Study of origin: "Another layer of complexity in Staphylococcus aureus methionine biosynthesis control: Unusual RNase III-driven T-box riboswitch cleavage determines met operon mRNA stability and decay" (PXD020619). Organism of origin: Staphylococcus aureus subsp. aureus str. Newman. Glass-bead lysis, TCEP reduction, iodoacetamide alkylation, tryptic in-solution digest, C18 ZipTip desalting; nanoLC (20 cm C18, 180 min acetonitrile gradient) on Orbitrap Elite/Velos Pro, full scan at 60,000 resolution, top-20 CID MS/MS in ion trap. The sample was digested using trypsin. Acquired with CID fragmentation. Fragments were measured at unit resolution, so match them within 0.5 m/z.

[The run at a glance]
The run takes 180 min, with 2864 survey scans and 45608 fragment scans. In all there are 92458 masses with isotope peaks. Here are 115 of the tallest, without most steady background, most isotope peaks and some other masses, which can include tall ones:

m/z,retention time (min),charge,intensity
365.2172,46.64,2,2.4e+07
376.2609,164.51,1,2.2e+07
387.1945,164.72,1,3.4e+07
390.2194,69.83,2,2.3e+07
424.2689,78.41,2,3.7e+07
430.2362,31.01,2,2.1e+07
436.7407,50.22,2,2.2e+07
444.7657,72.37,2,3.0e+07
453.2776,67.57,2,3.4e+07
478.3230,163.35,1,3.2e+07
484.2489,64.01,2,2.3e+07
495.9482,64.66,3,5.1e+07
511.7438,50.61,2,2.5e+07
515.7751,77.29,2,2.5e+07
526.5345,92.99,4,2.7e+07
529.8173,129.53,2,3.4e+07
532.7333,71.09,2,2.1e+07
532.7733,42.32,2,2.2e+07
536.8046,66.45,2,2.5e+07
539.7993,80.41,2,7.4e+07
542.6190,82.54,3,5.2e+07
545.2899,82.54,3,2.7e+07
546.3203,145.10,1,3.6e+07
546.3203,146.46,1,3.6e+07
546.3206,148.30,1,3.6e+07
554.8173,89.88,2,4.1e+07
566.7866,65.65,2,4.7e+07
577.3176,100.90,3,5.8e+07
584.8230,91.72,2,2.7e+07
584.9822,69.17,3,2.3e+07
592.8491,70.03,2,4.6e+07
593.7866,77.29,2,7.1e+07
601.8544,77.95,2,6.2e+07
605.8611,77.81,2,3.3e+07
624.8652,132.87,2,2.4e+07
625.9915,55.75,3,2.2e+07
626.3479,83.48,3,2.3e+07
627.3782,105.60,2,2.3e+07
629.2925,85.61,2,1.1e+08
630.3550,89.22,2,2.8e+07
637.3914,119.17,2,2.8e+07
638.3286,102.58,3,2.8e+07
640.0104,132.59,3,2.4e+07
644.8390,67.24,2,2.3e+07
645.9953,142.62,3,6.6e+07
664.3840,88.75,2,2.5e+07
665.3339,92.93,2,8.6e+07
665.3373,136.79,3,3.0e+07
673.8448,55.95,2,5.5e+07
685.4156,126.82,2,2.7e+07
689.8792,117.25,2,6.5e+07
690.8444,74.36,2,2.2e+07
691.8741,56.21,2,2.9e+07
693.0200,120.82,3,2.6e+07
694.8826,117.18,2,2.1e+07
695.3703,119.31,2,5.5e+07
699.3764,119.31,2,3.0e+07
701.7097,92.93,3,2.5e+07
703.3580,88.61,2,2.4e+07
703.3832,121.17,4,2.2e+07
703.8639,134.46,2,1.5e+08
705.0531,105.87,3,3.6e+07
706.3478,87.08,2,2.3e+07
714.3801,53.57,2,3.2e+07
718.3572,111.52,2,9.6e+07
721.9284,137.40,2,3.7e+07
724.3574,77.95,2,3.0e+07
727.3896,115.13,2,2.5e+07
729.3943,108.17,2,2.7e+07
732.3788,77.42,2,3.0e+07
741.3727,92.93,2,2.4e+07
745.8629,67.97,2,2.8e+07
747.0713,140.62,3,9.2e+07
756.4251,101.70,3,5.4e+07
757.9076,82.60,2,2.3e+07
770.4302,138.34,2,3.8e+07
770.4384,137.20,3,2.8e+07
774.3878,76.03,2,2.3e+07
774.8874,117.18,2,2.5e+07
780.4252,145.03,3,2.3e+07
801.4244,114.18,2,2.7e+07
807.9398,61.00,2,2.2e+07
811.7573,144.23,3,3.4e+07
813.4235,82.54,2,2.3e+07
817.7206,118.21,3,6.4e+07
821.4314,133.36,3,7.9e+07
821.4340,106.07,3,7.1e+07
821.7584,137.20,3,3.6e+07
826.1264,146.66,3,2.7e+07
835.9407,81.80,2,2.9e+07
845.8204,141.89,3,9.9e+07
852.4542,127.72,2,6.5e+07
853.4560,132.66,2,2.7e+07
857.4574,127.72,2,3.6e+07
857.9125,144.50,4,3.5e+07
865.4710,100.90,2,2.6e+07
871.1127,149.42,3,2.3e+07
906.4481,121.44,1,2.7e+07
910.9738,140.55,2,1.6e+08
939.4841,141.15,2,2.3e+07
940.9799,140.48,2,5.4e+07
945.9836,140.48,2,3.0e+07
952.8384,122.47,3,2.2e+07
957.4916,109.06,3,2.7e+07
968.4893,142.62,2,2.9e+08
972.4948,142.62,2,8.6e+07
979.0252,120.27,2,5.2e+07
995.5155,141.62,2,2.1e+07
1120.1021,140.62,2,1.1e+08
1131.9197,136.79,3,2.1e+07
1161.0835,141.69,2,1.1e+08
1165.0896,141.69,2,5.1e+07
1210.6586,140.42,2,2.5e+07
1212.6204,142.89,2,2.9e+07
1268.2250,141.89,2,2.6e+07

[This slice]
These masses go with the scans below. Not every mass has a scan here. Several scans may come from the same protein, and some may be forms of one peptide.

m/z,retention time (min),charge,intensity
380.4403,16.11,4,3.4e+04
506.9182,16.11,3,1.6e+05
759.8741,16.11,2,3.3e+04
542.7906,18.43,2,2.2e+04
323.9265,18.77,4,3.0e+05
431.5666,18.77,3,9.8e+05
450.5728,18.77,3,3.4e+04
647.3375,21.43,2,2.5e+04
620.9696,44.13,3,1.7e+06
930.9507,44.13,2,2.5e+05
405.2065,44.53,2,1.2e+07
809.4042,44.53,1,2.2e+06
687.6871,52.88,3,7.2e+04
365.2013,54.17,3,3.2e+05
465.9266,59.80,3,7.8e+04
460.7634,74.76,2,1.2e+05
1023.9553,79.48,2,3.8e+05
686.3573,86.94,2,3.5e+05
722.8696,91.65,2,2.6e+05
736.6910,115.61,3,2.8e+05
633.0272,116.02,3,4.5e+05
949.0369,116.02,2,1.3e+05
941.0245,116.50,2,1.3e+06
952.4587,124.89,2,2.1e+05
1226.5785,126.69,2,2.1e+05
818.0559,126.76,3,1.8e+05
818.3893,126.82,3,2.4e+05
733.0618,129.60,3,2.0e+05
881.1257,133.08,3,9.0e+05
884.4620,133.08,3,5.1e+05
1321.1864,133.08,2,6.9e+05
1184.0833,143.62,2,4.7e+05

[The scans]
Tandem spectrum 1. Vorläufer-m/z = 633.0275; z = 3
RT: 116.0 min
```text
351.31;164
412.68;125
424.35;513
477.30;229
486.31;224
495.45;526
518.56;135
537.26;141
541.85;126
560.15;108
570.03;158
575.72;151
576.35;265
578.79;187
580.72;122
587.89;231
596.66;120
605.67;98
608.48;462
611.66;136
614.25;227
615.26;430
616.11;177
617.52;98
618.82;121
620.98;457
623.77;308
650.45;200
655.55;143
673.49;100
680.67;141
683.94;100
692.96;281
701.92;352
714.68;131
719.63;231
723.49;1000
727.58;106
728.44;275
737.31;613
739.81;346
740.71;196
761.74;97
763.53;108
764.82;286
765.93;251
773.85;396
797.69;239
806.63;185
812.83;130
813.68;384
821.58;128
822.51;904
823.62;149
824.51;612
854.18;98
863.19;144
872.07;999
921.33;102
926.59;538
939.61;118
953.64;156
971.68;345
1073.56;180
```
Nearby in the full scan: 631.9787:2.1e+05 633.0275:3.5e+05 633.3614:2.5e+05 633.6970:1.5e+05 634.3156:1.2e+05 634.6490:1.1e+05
Explained peaks:
ion	m/z
b3	351.31
y4	424.35
y9++	486.31
y5	495.45
b9++	537.26
b10++	587.89
y6	608.48
b6	650.45
b12-H2O++	692.96
b12++	701.92
y7	723.49
b13++	737.31
y14++	773.85
b15-H2O++	813.68
b15++	822.51
y8	824.51
b16-H2O++	863.19
b16++	872.07
b8	926.59
y9	971.68
b9	1073.56
Possible sequences:
1. K[Label:13C(6)15N(2)]TLPTTFEFTDIAGIVK[Label:13C(6)15N(2)] (confidence 98%)
Source protein: Ribosome-binding ATPase YchF (ychF, A0A0H3K6X1)

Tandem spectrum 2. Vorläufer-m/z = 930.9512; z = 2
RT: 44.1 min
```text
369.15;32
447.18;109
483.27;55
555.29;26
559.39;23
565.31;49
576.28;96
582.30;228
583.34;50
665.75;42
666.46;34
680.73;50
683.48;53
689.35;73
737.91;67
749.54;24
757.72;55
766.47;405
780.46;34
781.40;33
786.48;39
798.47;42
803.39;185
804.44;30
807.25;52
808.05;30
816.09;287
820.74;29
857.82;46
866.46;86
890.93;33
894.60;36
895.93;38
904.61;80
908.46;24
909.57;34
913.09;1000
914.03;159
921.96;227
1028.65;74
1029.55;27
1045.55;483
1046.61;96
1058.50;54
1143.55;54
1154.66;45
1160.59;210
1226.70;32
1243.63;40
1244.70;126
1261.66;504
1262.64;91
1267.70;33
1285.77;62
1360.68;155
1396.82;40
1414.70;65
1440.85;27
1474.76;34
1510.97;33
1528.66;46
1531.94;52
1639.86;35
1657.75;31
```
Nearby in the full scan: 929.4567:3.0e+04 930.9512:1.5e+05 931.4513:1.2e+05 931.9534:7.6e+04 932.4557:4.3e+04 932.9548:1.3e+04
Explained peaks:
ion	m/z
b4-H2O	369.15
y4	447.18
b5-H2O	483.27
y5	576.28
b6-H2O	582.30
b7-H2O	683.48
y6	689.35
y13++	737.91
y14++	766.47
b8-H2O	798.47
y7	803.39
y7 M+1	804.44
y15++	816.09
y16++	866.46
precursor-H2O++	921.96
y9	1045.55
y9 M+1	1046.61
b10	1058.50
y10-NH3	1143.55
b11-H2O	1154.66
y10	1160.59
y11-H2O	1243.63
y11-NH3	1244.70
y11	1261.66
y11 M+1	1262.64
b12-H2O	1267.70
b12	1285.77
y12	1360.68
b13-H2O	1396.82
b13	1414.70
y13	1474.76
b14	1528.66
b15-H2O	1639.86
b15	1657.75
Possible sequences:
1. ETVGNVTDNKNLENEGK (confidence 99%)
Source protein: UPF0337 protein SAV0840 (SAV0840, Q99VG5)

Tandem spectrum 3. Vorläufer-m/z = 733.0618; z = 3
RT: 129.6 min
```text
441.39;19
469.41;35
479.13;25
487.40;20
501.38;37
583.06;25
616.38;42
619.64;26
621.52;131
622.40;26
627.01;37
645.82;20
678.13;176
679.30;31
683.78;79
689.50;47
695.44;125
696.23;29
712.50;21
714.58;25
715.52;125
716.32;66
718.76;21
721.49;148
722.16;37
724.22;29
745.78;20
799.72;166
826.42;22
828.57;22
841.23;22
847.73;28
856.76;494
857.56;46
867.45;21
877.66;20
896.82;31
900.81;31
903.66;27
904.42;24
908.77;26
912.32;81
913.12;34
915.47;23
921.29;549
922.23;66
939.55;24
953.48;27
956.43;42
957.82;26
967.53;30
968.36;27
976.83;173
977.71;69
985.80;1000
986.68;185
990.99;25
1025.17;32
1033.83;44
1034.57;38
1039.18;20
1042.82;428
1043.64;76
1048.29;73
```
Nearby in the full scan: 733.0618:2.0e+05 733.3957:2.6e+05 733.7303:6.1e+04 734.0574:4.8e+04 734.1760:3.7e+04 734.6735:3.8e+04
Explained peaks:
ion	m/z
y4	501.38
y5	616.38
y11++ or b11++	621.52
y12++	678.13
y18+++	695.44
y6	715.52
y14++	799.72
y7	828.57
y15++	856.76
y16-H2O++ or y16-NH3++	912.32
y16++	921.29
b8	956.43
y17-H2O++ or y17-NH3++	976.83
y17++	985.80
y18++	1042.82
Possible sequences:
1. INEENNELGIDQLVDIIKK (confidence 99%)
Source protein: Putative pre-16S rRNA nuclease (NWMN_1517, A6QHF7)

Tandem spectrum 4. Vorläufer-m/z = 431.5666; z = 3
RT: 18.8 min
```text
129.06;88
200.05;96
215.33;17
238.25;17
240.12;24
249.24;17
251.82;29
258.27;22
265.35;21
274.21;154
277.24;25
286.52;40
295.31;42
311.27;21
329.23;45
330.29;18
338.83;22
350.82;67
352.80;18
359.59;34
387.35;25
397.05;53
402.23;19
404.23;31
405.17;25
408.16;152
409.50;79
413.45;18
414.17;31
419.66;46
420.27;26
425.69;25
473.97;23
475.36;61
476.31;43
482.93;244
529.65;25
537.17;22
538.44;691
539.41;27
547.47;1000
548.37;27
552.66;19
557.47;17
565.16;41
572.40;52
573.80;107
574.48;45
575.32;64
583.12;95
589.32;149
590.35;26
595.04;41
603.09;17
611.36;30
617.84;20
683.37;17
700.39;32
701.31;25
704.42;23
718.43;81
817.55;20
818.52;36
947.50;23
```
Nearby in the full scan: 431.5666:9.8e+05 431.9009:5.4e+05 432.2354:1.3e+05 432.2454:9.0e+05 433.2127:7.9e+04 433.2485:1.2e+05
Explained peaks:
ion	m/z
y1-H2O	129.06
b2	200.05
y2-H2O	258.27
y5++	295.31
b3-H2O	311.27
b3	329.23
y3	404.23
y10+++	408.16
y4	475.36
y8++	482.93
y9-H2O++	538.44
y9++	547.47
b10++	573.80
b5	575.32
y5	589.32
y5 M+1	590.35
y10++	611.36
y6-H2O	700.39
b6	704.42
y6	718.43
y7	817.55
b7	818.52
y8-NH3	947.50
Possible sequences:
1. AKEFVENAKEK (confidence 99%)
Source protein: UPF0337 protein SAV0840 (SAV0840, Q99VG5)

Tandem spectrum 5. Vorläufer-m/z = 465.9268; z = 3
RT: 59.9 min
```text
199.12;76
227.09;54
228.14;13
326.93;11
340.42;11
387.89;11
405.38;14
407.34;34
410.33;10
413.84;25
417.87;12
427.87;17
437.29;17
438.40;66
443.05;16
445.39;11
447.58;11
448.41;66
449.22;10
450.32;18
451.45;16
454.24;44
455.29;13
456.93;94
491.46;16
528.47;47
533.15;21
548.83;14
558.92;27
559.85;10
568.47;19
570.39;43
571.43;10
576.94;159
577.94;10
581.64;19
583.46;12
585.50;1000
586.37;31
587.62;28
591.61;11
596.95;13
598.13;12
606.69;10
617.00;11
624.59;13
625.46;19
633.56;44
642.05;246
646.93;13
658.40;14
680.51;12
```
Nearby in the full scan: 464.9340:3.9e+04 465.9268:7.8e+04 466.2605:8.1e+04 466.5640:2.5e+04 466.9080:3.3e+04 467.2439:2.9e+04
Explained peaks:
ion	m/z
a2	199.12
b2	227.09
b7++	413.84
b4-NH3	438.40
y8++	528.47
y4	570.39
y4 M+1	571.43
y9++	585.50
y10++	642.05
Possible sequences:
1. LLNNKNEYFIK (confidence 99%)
Source protein: Uncharacterized protein (NWMN_1463, A0A0H3K8S8)

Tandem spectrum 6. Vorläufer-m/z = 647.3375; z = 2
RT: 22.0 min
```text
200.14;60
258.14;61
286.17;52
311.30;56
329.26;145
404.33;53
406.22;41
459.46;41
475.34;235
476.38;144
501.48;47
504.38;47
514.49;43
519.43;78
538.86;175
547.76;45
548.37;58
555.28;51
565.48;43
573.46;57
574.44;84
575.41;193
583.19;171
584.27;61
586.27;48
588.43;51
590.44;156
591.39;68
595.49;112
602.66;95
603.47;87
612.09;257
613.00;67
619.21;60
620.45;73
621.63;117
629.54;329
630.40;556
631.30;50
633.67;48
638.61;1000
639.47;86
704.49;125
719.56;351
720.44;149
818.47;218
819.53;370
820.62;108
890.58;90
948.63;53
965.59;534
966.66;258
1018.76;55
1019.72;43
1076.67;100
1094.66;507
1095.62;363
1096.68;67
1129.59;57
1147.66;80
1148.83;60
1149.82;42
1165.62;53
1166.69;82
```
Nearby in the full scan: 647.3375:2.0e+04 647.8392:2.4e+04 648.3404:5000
Relative to scan 4, this peptide measures about 0.98 Da heavier. Shared peaks include scan 4's b2, b3, b5, b6, y3 and y4.
Explained peaks:
ion	m/z
b2	200.14
b3-H2O	311.30
b3	329.26
y3	404.33
b4-NH3	459.46
y4	475.34
b4	476.38
y9-H2O++	538.86
y5-NH3	573.46
b10++	574.44
b5	575.41
y5	590.44
y5 M+1	591.39
y10++	612.09
precursor-H2O++	638.61
b6	704.49
y6	719.56
y6 M+1	720.44
y7	818.47
b7	819.53
b7 M+1	820.62
b8	890.58
y8-NH3	948.63
y8	965.59
y8 M+1	966.66
b9	1018.76
b9 M+1	1019.72
y9-H2O	1076.67
y9	1094.66
y9 M+1	1095.62
b10-H2O	1129.59
b10	1147.66
b10 M+1	1148.83
Possible sequences:
1. AKEFVEN[Deamidated]AKEK (confidence 99%)
Source protein: UPF0337 protein SAV0840 (SAV0840, Q99VG5)

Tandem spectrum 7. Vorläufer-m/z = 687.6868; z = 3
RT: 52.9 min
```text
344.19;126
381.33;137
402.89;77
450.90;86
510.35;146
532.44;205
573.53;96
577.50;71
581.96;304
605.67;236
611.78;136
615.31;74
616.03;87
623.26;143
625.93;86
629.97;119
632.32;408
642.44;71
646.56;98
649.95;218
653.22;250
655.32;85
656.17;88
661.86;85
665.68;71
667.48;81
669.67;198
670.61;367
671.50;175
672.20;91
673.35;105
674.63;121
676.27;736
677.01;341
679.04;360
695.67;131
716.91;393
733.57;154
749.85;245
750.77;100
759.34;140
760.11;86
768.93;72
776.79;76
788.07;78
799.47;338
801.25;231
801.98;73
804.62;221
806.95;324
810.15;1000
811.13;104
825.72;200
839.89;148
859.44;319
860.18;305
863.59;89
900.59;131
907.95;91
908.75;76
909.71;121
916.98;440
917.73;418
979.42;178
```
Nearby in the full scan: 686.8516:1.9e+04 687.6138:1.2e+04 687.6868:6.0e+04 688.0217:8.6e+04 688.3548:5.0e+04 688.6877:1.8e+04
Explained peaks:
ion	m/z
b3	344.19
y3	381.33
y7++	402.89
y4	510.35
y15+++	573.53
y10++	577.50
y5	646.56
y17+++	649.95
b6	672.20
y12++	695.67
y6	733.57
y13++	759.34
b14++	776.79
y7	804.62
y14++	810.15
y15++	859.44
y16++	916.98
Possible sequences:
1. NNDVTQHVSYVASK[Label:13C(6)15N(2)]EPVR[Label:13C(6)15N(4)] (confidence 99%)
Source protein: Cytidylate kinase (cmk, A6QH26)

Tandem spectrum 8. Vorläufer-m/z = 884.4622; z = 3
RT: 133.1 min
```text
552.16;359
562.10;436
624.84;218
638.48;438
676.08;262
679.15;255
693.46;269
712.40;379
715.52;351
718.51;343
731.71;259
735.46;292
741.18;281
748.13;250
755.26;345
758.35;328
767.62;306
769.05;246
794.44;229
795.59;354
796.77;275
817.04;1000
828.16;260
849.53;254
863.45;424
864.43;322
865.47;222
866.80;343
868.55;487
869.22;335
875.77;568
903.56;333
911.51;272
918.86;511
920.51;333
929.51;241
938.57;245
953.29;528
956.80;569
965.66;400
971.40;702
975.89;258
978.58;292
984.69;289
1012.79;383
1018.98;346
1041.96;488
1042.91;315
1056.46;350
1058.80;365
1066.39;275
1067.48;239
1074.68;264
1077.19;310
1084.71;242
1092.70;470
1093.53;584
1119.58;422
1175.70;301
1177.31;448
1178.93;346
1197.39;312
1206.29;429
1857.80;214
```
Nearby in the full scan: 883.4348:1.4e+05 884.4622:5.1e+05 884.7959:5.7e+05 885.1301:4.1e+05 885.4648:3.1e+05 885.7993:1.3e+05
Explained peaks:
ion	m/z
y12++	638.48
y7	795.59
b18-H2O++	863.45
y9	965.66
b20++	978.58
y19++	1041.96
b22++	1092.70
Possible sequences:
1. AGALAANYPFATIDPNVGIVEVPDAR[Label:13C(6)15N(4)] (confidence 60%)
Source protein: Ribosome-binding ATPase YchF (ychF, A0A0H3K6X1), if the peptide is right

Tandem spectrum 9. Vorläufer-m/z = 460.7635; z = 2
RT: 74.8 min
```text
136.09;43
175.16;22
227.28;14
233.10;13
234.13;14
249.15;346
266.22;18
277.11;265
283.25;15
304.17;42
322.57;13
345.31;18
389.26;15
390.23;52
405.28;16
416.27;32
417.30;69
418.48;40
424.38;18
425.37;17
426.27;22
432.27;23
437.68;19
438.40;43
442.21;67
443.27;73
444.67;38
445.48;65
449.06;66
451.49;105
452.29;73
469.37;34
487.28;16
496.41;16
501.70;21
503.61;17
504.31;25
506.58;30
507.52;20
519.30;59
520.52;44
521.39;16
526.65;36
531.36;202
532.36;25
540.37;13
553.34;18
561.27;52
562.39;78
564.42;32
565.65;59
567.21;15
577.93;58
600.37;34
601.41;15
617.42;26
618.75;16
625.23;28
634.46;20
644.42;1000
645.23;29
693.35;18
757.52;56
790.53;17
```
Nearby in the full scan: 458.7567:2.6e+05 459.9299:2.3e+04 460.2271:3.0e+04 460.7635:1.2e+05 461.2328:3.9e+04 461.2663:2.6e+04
Explained peaks:
ion	m/z
y1	175.16
a2	249.15
b2	277.11
y2	304.17
b3	390.23
y3	417.30
precursor-H2O++	451.49
b4	504.31
y4	531.36
y4 M+1	532.36
b5-NH3	600.37
b5-NH3 M+1	601.41
b5	617.42
y5	644.42
y5 M+1	645.23
y6	757.52
Possible sequences:
1. YLLNIER (confidence 99%)
Source protein: Putative cysteine ligase BshC (bshC, A6QG77)

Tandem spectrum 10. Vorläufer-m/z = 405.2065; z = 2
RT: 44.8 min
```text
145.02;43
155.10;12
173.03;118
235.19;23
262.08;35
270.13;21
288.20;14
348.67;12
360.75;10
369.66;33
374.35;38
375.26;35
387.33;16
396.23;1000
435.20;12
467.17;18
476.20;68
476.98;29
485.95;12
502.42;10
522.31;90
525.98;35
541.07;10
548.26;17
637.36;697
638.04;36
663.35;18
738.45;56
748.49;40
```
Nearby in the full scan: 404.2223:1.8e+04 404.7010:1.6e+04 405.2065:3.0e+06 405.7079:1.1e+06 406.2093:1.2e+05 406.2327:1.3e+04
Explained peaks:
ion	m/z
a2	145.02
b2-H2O	155.10
b2	173.03
y2	262.08
b3-H2O	270.13
y6++	369.66
y3	375.26
precursor-H2O++	396.23
b4	435.20
y4	522.31
b5	548.26
y5	637.36
b6	663.35
y6	738.45
Possible sequences:
1. ATDFIDK (confidence 99%)
Source protein: UPF0337 protein SAV0840 (SAV0840, Q99VG5)

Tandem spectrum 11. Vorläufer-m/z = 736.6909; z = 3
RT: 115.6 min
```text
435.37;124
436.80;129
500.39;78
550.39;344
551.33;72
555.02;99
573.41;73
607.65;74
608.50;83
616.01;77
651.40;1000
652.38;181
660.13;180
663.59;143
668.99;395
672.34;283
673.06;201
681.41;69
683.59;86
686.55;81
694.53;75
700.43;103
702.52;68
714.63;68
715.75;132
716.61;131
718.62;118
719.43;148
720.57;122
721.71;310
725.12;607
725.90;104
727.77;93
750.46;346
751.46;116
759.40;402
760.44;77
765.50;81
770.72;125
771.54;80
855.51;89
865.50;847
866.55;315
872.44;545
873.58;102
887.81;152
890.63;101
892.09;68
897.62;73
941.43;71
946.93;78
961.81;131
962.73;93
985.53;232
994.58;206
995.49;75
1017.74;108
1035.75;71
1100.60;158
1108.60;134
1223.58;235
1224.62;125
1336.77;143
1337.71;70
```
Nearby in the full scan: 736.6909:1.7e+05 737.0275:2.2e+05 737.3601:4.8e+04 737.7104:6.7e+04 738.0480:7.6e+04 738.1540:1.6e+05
Explained peaks:
ion	m/z
y3	435.37
b8++	436.80
b5	500.39
y4	550.39
y4 M+1	551.33
y9++	555.02
y5	651.40
y5 M+1	652.38
b12-H2O++	663.59
y11++	668.99
b12++	672.34
y12++	725.12
y6	750.46
y6 M+1	751.46
b7	759.40
b7 M+1	760.44
y7	865.50
y7 M+1	866.55
b8	872.44
b8 M+1	873.58
b16++	887.81
b9	985.53
y8	994.58
y8 M+1	995.49
b18++	1017.74
b10	1100.60
y9	1108.60
y10	1223.58
y10 M+1	1224.62
y11	1336.77
y11 M+1	1337.71
Possible sequences:
1. ADKGQC[Carbamidomethyl]VILDNEDVTDFLR (confidence 99%)
Source protein: Cytidylate kinase (cmk, A6QH26)

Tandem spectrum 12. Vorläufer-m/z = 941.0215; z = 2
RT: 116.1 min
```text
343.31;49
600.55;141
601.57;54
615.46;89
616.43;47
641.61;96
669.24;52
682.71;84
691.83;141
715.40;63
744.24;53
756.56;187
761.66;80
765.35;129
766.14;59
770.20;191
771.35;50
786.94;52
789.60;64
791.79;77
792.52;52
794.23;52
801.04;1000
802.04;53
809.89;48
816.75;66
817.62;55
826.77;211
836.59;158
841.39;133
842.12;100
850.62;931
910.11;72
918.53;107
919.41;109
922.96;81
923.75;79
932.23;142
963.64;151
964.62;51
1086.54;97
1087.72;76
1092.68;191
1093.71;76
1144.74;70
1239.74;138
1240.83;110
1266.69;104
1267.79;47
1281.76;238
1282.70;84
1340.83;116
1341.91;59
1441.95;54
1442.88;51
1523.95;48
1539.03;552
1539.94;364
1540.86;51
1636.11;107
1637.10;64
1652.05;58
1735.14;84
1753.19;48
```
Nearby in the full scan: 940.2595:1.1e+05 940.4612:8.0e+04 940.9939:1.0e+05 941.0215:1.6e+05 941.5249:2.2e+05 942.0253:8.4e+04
Explained peaks:
ion	m/z
b3	343.31
y6	600.55
y6 M+1	601.57
b11++	641.61
y7	715.40
y14++	770.20
b7	789.60
y15++	826.77
b8	918.53
precursor-H2O++	932.23
y9	963.64
y9 M+1	964.62
y10	1092.68
y10 M+1	1093.71
y11	1239.74
y11 M+1	1240.83
b11	1281.76
b11 M+1	1282.70
y12	1340.83
y12 M+1	1341.91
y13	1441.95
y13 M+1	1442.88
y14	1539.03
y14 M+1	1539.94
b15	1636.11
b15 M+1	1637.10
y15	1652.05
b16	1735.14
y16	1753.19
Possible sequences:
1. KTLPTTFEFTDIAGIVK (confidence 90%)
2. KTIPTTFEFTDIAGIVK (confidence 5%)
Mass alone cannot separate the I and L versions.
Source protein: Ribosome-binding ATPase YchF (ychF, A0A0H3K6X1)

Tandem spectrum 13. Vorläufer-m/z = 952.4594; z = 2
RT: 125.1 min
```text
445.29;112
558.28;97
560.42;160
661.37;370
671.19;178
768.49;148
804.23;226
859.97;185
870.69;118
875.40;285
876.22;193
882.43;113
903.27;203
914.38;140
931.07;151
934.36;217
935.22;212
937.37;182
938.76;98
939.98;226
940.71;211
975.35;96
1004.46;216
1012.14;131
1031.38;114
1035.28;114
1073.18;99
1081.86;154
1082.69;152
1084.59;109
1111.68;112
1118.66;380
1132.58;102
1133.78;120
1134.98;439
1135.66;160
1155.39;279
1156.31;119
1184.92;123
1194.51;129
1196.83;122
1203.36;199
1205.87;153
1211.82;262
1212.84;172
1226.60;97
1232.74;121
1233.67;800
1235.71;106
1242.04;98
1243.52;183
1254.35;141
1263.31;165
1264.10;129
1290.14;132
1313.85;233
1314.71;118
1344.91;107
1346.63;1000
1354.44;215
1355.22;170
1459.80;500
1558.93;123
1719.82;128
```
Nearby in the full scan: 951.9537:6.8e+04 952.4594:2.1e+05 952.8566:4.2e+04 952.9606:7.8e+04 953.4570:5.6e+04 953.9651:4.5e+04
Explained peaks:
ion	m/z
y3 or b4	445.29
b5	558.28
y4	560.42
y5	661.37
b6	671.19
b7-H2O	768.49
y14++	859.97
y7	875.40
y7 M+1	876.22
b8-H2O	882.43
y8	1004.46
y9	1118.66
b11-NH3	1226.60
y10	1233.67
b11	1243.52
y11	1346.63
y12	1459.80
y13	1558.93
b15	1719.82
Possible sequences:
1. GQC[Carbamidomethyl]VILDNEDVTDFLR[Label:13C(6)15N(4)] (confidence 99%)
Source protein: Cytidylate kinase (cmk, A6QH26)

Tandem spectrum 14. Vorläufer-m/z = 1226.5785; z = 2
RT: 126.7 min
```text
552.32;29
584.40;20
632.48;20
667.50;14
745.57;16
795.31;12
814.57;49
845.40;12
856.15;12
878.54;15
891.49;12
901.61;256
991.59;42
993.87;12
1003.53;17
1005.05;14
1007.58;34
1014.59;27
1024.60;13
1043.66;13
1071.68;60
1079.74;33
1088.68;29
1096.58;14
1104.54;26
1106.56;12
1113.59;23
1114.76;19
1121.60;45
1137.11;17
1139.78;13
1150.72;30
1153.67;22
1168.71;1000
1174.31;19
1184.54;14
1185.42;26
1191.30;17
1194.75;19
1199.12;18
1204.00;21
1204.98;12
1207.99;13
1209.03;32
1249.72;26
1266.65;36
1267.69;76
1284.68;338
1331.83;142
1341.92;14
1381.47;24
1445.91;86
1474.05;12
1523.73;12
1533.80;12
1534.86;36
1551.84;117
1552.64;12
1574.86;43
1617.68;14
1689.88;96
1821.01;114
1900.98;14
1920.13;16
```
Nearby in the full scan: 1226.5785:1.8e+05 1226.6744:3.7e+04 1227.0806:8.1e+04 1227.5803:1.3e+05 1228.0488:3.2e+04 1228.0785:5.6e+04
Explained peaks:
ion	m/z
y4	552.32
b5	632.48
y5	667.50
y6	814.57
y7	901.61
b8	1007.58
y8	1014.59
y9	1071.68
y18-H2O++	1079.74
y18++	1088.68
b9-NH3	1104.54
b9	1121.60
y10-H2O	1150.72
y10	1168.71
b10-H2O	1266.65
b10-NH3	1267.69
b10	1284.68
y11	1331.83
y12	1445.91
b13-NH3	1534.86
b13	1551.84
b13 M+1	1552.64
y13	1574.86
y14	1689.88
y15	1821.01
b16	1900.98
Possible sequences:
1. YIQQVMDENYPGISFDTIYR (confidence 99%)
Source protein: Ferric uptake regulation protein (fur, P0C1Q1)

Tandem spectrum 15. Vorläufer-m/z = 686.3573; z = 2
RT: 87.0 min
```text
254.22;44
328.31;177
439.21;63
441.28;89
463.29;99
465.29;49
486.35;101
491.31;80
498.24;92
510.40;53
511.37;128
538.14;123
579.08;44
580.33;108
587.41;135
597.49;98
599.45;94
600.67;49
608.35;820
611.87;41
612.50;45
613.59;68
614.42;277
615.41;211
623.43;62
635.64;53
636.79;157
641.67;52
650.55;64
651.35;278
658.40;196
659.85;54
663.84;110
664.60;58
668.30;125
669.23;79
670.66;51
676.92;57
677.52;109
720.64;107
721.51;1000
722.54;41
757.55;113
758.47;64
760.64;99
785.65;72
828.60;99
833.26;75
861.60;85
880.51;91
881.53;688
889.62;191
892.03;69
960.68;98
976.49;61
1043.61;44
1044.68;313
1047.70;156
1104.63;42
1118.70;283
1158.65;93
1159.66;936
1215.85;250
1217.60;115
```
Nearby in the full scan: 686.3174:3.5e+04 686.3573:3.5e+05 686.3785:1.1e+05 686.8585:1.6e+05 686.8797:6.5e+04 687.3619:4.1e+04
Explained peaks:
ion	m/z
b3	328.31
y7++	441.28
a4	463.29
b4	491.31
y4	511.37
y9++	580.33
a5	623.43
y10++	636.79
b5	651.35
precursor-H2O++	677.52
y6	721.51
y6 M+1	722.54
b7	861.60
y7	881.53
b8	976.49
y8	1044.68
b9	1104.63
y9	1159.66
b10	1217.60
Possible sequences:
1. VIDYC[Carbamidomethyl]PIDQIK[Label:13C(6)15N(2)] (confidence 99%)
Source protein: Ferric uptake regulation protein (fur, P0C1Q1)

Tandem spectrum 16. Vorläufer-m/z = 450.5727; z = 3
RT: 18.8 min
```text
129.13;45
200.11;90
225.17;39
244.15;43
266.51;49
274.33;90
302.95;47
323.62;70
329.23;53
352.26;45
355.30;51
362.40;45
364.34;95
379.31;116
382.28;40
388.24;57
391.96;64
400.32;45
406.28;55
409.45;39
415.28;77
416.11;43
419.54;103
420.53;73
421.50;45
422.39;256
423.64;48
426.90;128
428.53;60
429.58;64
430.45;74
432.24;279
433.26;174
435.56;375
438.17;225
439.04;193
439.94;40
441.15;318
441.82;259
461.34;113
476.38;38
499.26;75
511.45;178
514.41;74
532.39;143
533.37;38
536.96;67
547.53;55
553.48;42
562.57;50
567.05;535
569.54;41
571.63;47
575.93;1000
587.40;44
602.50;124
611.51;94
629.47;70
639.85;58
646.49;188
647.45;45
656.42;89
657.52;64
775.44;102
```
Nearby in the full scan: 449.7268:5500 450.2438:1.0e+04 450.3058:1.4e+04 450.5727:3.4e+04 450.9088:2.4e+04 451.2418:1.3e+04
Against scan 4, this peptide measures about 57.02 Da heavier. The peaks in common include that scan's b2 and b3. Moved by the same mass, divided by the ion's charge: scan 4's b10++ to 602.50, y3 to 461.34, y4 to 532.39, y5 to 646.49, y6 to 775.44.
Explained peaks:
ion	m/z
y1-H2O	129.13
b2	200.11
b3	329.23
y6-H2O++	379.31
y6++	388.24
y7++	438.17
y3	461.34
b4	476.38
y8++	511.45
y4	532.39
y4 M+1	533.37
y9-H2O++	567.05
y9++	575.93
b10++	602.50
y10++	639.85
y5	646.49
y5 M+1	647.45
y6	775.44
Possible sequences:
1. AKEFVENAK[Carbamidomethyl]EK (confidence 60%)
2. AKEFVENAKE[Carbamidomethyl]K (confidence 10%)
The doubt is over which residue is modified.
Source protein: UPF0337 protein SAV0840 (SAV0840, Q99VG5), if the peptide is right

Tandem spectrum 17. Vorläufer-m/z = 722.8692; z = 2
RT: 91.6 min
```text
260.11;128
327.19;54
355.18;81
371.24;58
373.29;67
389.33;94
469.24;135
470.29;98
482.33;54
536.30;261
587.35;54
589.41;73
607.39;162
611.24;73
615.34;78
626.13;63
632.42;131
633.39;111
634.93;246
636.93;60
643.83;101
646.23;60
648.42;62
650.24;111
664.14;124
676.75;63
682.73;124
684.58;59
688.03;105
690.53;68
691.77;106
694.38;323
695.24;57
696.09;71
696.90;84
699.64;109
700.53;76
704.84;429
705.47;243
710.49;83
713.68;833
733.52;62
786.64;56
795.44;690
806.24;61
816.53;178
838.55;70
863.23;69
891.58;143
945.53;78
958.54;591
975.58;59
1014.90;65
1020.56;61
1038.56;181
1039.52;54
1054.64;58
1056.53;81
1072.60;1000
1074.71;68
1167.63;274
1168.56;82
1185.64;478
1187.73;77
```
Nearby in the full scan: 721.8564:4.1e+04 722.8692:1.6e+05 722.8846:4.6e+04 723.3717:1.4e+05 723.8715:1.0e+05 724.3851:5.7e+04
Explained peaks:
ion	m/z
b3	260.11
b4-H2O	355.18
y3-H2O	371.24
b4	373.29
y3	389.33
b5-H2O	469.24
y4	536.30
y5-H2O	589.41
y5	607.39
b6-H2O	632.42
y11-H2O++	634.93
y11++	643.83
b6	650.24
y6	694.38
y6 M+1	695.24
precursor-H2O++	713.68
y7	795.44
b8	838.55
y8	958.54
b10-H2O	1038.56
y9-H2O	1054.64
b10	1056.53
y9	1072.60
y10-H2O or b11-H2O	1167.63
y10	1185.64
Possible sequences:
1. TGTINYTSAFEKI (confidence 99%)
Source protein: Uncharacterized protein (NWMN_0755, A0A0H3KBL5)

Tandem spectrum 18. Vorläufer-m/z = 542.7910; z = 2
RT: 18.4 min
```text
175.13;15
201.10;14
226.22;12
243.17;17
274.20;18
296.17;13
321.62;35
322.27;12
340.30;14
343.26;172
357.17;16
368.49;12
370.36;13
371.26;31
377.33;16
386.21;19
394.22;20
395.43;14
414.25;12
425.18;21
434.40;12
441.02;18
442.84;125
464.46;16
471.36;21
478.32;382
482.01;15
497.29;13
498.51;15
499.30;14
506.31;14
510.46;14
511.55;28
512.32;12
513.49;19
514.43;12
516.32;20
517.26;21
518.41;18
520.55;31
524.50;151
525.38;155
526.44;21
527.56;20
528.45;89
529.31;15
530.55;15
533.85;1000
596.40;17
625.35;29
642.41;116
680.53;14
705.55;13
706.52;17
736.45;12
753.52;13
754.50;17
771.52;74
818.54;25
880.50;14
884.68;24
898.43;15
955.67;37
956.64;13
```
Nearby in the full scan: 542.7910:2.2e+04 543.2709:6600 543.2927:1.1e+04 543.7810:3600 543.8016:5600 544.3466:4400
Explained peaks:
ion	m/z
y6++	321.62
y3	343.26
b4-H2O	425.18
y8++	442.84
y4	471.36
y9++	478.32
y5	528.45
y5 M+1	529.31
precursor-H2O++	533.85
y6-NH3	625.35
y6	642.41
y7	771.52
y8	884.68
y9	955.67
y9 M+1	956.64
Possible sequences:
1. EALENGKPAR (confidence 99%)
Source protein: Ribosome-binding ATPase YchF (ychF, A0A0H3K6X1)

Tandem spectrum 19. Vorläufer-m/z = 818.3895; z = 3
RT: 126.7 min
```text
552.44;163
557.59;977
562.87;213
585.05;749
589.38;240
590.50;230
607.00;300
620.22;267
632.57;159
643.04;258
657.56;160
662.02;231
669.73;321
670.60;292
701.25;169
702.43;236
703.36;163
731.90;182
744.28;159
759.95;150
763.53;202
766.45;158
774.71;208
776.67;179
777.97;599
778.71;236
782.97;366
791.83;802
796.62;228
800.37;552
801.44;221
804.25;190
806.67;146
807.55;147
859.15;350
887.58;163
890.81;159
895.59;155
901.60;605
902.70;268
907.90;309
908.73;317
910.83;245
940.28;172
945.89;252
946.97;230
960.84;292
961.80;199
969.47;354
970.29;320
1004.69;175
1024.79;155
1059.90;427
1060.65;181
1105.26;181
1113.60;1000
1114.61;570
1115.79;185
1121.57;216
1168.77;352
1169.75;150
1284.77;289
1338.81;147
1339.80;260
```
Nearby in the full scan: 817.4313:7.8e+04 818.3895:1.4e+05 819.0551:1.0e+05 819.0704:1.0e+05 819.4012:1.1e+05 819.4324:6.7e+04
Explained peaks:
ion	m/z
y4	552.44
y10++	585.05
b5	632.57
b10++	643.04
b6	763.53
b13++	776.67
y6-H2O	796.62
y7	901.60
y7 M+1	902.70
y16++	960.84
y17++	1024.79
b9	1121.57
y10	1168.77
y10 M+1	1169.75
b10	1284.77
Possible sequences:
1. YIQQVMDENYPGISFDTIYR via the M+1 peak (confidence 80%)
Source protein: Ferric uptake regulation protein (fur, P0C1Q1), if the peptide is right

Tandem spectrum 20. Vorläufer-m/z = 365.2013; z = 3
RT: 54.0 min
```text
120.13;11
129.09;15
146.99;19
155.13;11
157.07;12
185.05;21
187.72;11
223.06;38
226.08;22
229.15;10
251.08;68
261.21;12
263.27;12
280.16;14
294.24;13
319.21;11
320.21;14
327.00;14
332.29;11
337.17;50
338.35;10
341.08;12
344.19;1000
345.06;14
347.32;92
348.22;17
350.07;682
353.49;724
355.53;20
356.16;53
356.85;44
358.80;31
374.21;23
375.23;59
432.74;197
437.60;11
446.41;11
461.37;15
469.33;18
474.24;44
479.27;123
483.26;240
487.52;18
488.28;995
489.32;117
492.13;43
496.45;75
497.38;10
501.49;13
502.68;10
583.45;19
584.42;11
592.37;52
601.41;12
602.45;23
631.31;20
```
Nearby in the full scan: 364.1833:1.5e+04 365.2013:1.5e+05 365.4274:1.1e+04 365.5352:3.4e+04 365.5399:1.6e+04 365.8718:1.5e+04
Explained peaks:
ion	m/z
y3-H2O	356.16
y3	374.21
y6++	375.23
y7++	432.74
y8++	483.26
b4	492.13
y5	602.45
Possible sequences:
1. [Carbamidomethyl]-ATDFIDKVK (confidence 40%)
Source protein: UPF0337 protein SAV0840 (SAV0840, Q99VG5), if the peptide is right

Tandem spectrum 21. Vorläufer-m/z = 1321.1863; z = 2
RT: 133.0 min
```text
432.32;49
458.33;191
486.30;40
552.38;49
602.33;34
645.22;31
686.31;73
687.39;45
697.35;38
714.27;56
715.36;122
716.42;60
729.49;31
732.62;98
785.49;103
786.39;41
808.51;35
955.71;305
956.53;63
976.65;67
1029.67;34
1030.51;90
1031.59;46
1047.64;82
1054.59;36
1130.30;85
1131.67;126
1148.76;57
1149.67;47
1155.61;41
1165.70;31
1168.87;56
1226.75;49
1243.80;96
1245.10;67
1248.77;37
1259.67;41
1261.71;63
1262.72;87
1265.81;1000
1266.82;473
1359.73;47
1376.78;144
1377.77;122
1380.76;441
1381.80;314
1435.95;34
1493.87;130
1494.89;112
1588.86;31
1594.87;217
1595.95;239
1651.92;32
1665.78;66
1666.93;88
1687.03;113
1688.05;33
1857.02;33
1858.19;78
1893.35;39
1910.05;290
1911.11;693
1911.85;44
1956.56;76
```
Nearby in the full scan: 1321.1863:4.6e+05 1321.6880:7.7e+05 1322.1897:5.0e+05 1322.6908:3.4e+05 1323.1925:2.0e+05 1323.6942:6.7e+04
Explained peaks:
ion	m/z
y4	458.33
b7-NH3	552.38
y6	686.31
b8-NH3	715.36
b8-NH3 M+1	716.42
b8	732.62
y7	785.49
y7 M+1	786.39
y9 or y18++	955.71
b10	976.65
b11-H2O	1029.67
b11-NH3	1030.51
b11-NH3 M+1	1031.59
b11	1047.64
y10	1054.59
b12-NH3	1131.67
b12	1148.76
b12 M+1	1149.67
y11	1168.87
b13-H2O	1243.80
y12-NH3	1248.77
b13	1261.71
y12	1265.81
y12 M+1	1266.82
b14-NH3	1359.73
b14	1376.78
b14 M+1	1377.77
y13	1380.76
y13 M+1	1381.80
y14	1493.87
y14 M+1	1494.89
y15	1594.87
y15 M+1	1595.95
b17	1687.03
b17 M+1	1688.05
b19	1857.02
y18	1910.05
Possible sequences:
1. AGALAANYPFATIDPNVGIVEVPDAR (confidence 90%)
Source protein: Ribosome-binding ATPase YchF (ychF, A0A0H3K6X1)

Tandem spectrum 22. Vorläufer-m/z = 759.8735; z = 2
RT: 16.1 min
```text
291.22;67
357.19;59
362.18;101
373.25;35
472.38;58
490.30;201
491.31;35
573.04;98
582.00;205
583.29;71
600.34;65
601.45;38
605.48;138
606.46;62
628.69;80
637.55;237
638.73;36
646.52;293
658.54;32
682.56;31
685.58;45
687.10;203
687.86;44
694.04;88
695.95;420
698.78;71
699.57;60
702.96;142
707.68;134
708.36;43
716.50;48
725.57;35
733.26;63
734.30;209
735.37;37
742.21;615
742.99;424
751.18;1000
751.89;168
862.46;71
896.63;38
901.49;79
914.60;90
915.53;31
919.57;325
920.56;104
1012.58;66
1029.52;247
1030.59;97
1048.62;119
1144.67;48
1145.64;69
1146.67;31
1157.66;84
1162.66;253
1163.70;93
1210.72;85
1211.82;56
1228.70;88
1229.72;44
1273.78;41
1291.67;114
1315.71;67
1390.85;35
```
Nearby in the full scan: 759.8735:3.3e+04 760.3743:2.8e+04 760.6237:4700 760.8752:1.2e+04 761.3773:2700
Explained peaks:
ion	m/z
y3	291.22
b3	357.19
y4	362.18
y5-H2O	472.38
y5	490.30
y5 M+1	491.31
y11-H2O++	573.04
y11++	582.00
b5-NH3	583.29
b5	600.34
y6	605.48
y6 M+1	606.46
y12-H2O++	637.55
y12++	646.52
b13++	687.10
y13-H2O++	694.04
y13++	702.96
y7-H2O	716.50
y7	734.30
y7 M+1	735.37
precursor-H2O++	751.18
y8	862.46
y9-H2O	901.49
b8	914.60
b8 M+1	915.53
y9	919.57
y9 M+1	920.56
b9-NH3	1012.58
b9	1029.52
y10	1048.62
y11-H2O	1144.67
y11-NH3	1145.64
y11-NH3 M+1	1146.67
b10	1157.66
y11	1162.66
y11 M+1	1163.70
b11-H2O	1210.72
b11-H2O M+1	1211.82
b11	1228.70
b11 M+1	1229.72
y12-H2O	1273.78
y12	1291.67
b12	1315.71
Possible sequences:
1. NLENEGKEDKASGK (confidence 99%)
Source protein: UPF0337 protein SAV0840 (SAV0840, Q99VG5)

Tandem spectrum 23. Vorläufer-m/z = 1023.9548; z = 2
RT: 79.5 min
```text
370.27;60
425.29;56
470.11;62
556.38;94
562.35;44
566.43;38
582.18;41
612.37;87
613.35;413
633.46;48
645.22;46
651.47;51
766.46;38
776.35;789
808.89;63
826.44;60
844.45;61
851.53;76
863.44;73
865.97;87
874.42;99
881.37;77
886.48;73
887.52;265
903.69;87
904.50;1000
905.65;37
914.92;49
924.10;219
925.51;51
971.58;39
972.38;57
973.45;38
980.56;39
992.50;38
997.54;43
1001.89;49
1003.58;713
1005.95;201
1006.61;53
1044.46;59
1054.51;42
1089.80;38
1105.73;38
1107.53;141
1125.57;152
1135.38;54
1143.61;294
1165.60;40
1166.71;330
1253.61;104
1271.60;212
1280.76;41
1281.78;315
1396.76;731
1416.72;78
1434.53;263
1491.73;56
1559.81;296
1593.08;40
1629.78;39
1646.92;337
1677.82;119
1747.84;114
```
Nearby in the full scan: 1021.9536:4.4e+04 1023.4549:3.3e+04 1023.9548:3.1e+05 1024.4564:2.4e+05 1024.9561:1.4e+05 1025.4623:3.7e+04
Explained peaks:
ion	m/z
y4	370.27
y6	556.38
y7	613.35
b6-H2O	633.46
b6	651.47
b7	766.46
y8	776.35
b8-H2O	863.44
y16++	874.42
b8	881.37
y9-H2O	886.48
y9-NH3	887.52
y9	904.50
y9 M+1	905.65
y17++	924.10
y10	1003.58
b9	1044.46
b10-H2O	1125.57
b10	1143.61
y11	1166.71
b11-H2O	1253.61
b11	1271.60
y12	1281.78
y13	1396.76
b12-H2O	1416.72
b12	1434.53
b13	1491.73
y14	1559.81
y15-NH3	1629.78
y15	1646.92
b15	1677.82
y16	1747.84
Possible sequences:
1. AEVTSYDDYVQYGGESGAK[Label:13C(6)15N(2)] (confidence 99%)
Source protein: Ribosome-binding ATPase YchF (ychF, A0A0H3K6X1)

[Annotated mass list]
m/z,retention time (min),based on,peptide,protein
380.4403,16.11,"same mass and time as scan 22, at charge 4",NLENEGKEDKASGK,SAV0840
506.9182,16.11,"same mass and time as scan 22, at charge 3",NLENEGKEDKASGK,SAV0840
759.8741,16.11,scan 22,NLENEGKEDKASGK,SAV0840
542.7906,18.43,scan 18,EALENGKPAR,ychF
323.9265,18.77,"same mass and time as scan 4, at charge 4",AKEFVENAKEK,SAV0840
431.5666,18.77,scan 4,AKEFVENAKEK,SAV0840
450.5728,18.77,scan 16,AKEFVENAK[Carbamidomethyl]EK (uncertain),"SAV0840, if the peptide is right"
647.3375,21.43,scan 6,AKEFVEN[Deamidated]AKEK,SAV0840
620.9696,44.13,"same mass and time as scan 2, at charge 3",ETVGNVTDNKNLENEGK,SAV0840
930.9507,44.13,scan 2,ETVGNVTDNKNLENEGK,SAV0840
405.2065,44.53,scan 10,ATDFIDK,SAV0840
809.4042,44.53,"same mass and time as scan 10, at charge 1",ATDFIDK,SAV0840
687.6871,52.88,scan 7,NNDVTQHVSYVASK[Label:13C(6)15N(2)]EPVR[Label:13C(6)15N(4)],cmk
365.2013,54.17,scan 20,[Carbamidomethyl]-ATDFIDKVK (only a guess),"SAV0840, if the peptide is right"
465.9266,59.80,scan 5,LLNNKNEYFIK,Uncharacterized protein (A0A0H3K8S8)
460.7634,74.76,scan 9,YLLNIER,bshC
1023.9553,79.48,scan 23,AEVTSYDDYVQYGGESGAK[Label:13C(6)15N(2)],ychF
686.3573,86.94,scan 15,VIDYC[Carbamidomethyl]PIDQIK[Label:13C(6)15N(2)],fur
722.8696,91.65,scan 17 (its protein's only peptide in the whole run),TGTINYTSAFEKI,Uncharacterized protein (A0A0H3KBL5) (rests on one peptide)
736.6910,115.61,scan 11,ADKGQC[Carbamidomethyl]VILDNEDVTDFLR,cmk
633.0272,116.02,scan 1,K[Label:13C(6)15N(2)]TLPTTFEFTDIAGIVK[Label:13C(6)15N(2)],ychF
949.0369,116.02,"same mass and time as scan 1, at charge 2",K[Label:13C(6)15N(2)]TLPTTFEFTDIAGIVK[Label:13C(6)15N(2)],ychF
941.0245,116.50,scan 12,KTLPTTFEFTDIAGIVK,ychF
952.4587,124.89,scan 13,GQC[Carbamidomethyl]VILDNEDVTDFLR[Label:13C(6)15N(4)],cmk
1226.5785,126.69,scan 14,YIQQVMDENYPGISFDTIYR,fur
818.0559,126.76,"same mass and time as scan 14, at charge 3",YIQQVMDENYPGISFDTIYR,fur
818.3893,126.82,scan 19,YIQQVMDENYPGISFDTIYR via the M+1 peak (uncertain),"fur, if the peptide is right"
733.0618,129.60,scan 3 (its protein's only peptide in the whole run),INEENNELGIDQLVDIIKK,NWMN_1517 (rests on one peptide)
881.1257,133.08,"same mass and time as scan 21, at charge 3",AGALAANYPFATIDPNVGIVEVPDAR,ychF
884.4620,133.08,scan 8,AGALAANYPFATIDPNVGIVEVPDAR[Label:13C(6)15N(4)] (uncertain),"ychF, if the peptide is right"
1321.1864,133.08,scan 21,AGALAANYPFATIDPNVGIVEVPDAR,ychF
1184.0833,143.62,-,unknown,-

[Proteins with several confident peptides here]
- Scans 1, 12, 18, 21 and 23: 4 peptides of Ribosome-binding ATPase YchF (ychF, A0A0H3K6X1). These scans cover residues 25-50, 62-78, 170-179 and 321-339 of its 365 residues. Scan 8 may belong here too.
- Scans 2, 4, 6, 10 and 22: 4 peptides of UPF0337 protein SAV0840 (SAV0840, Q99VG5). These scans cover residues 16-57 of its 64 residues. Scans 16 and 20 may belong here too.
- Scans 7, 11 and 13: 3 peptides of Cytidylate kinase (cmk, A6QH26). These scans cover residues 69-105 of its 219 residues.
- Scans 14 and 15: 2 peptides of Ferric uptake regulation protein (fur, P0C1Q1). These scans cover residues 39-58 and 102-112 of its 136 residues. Scan 19 may belong here too.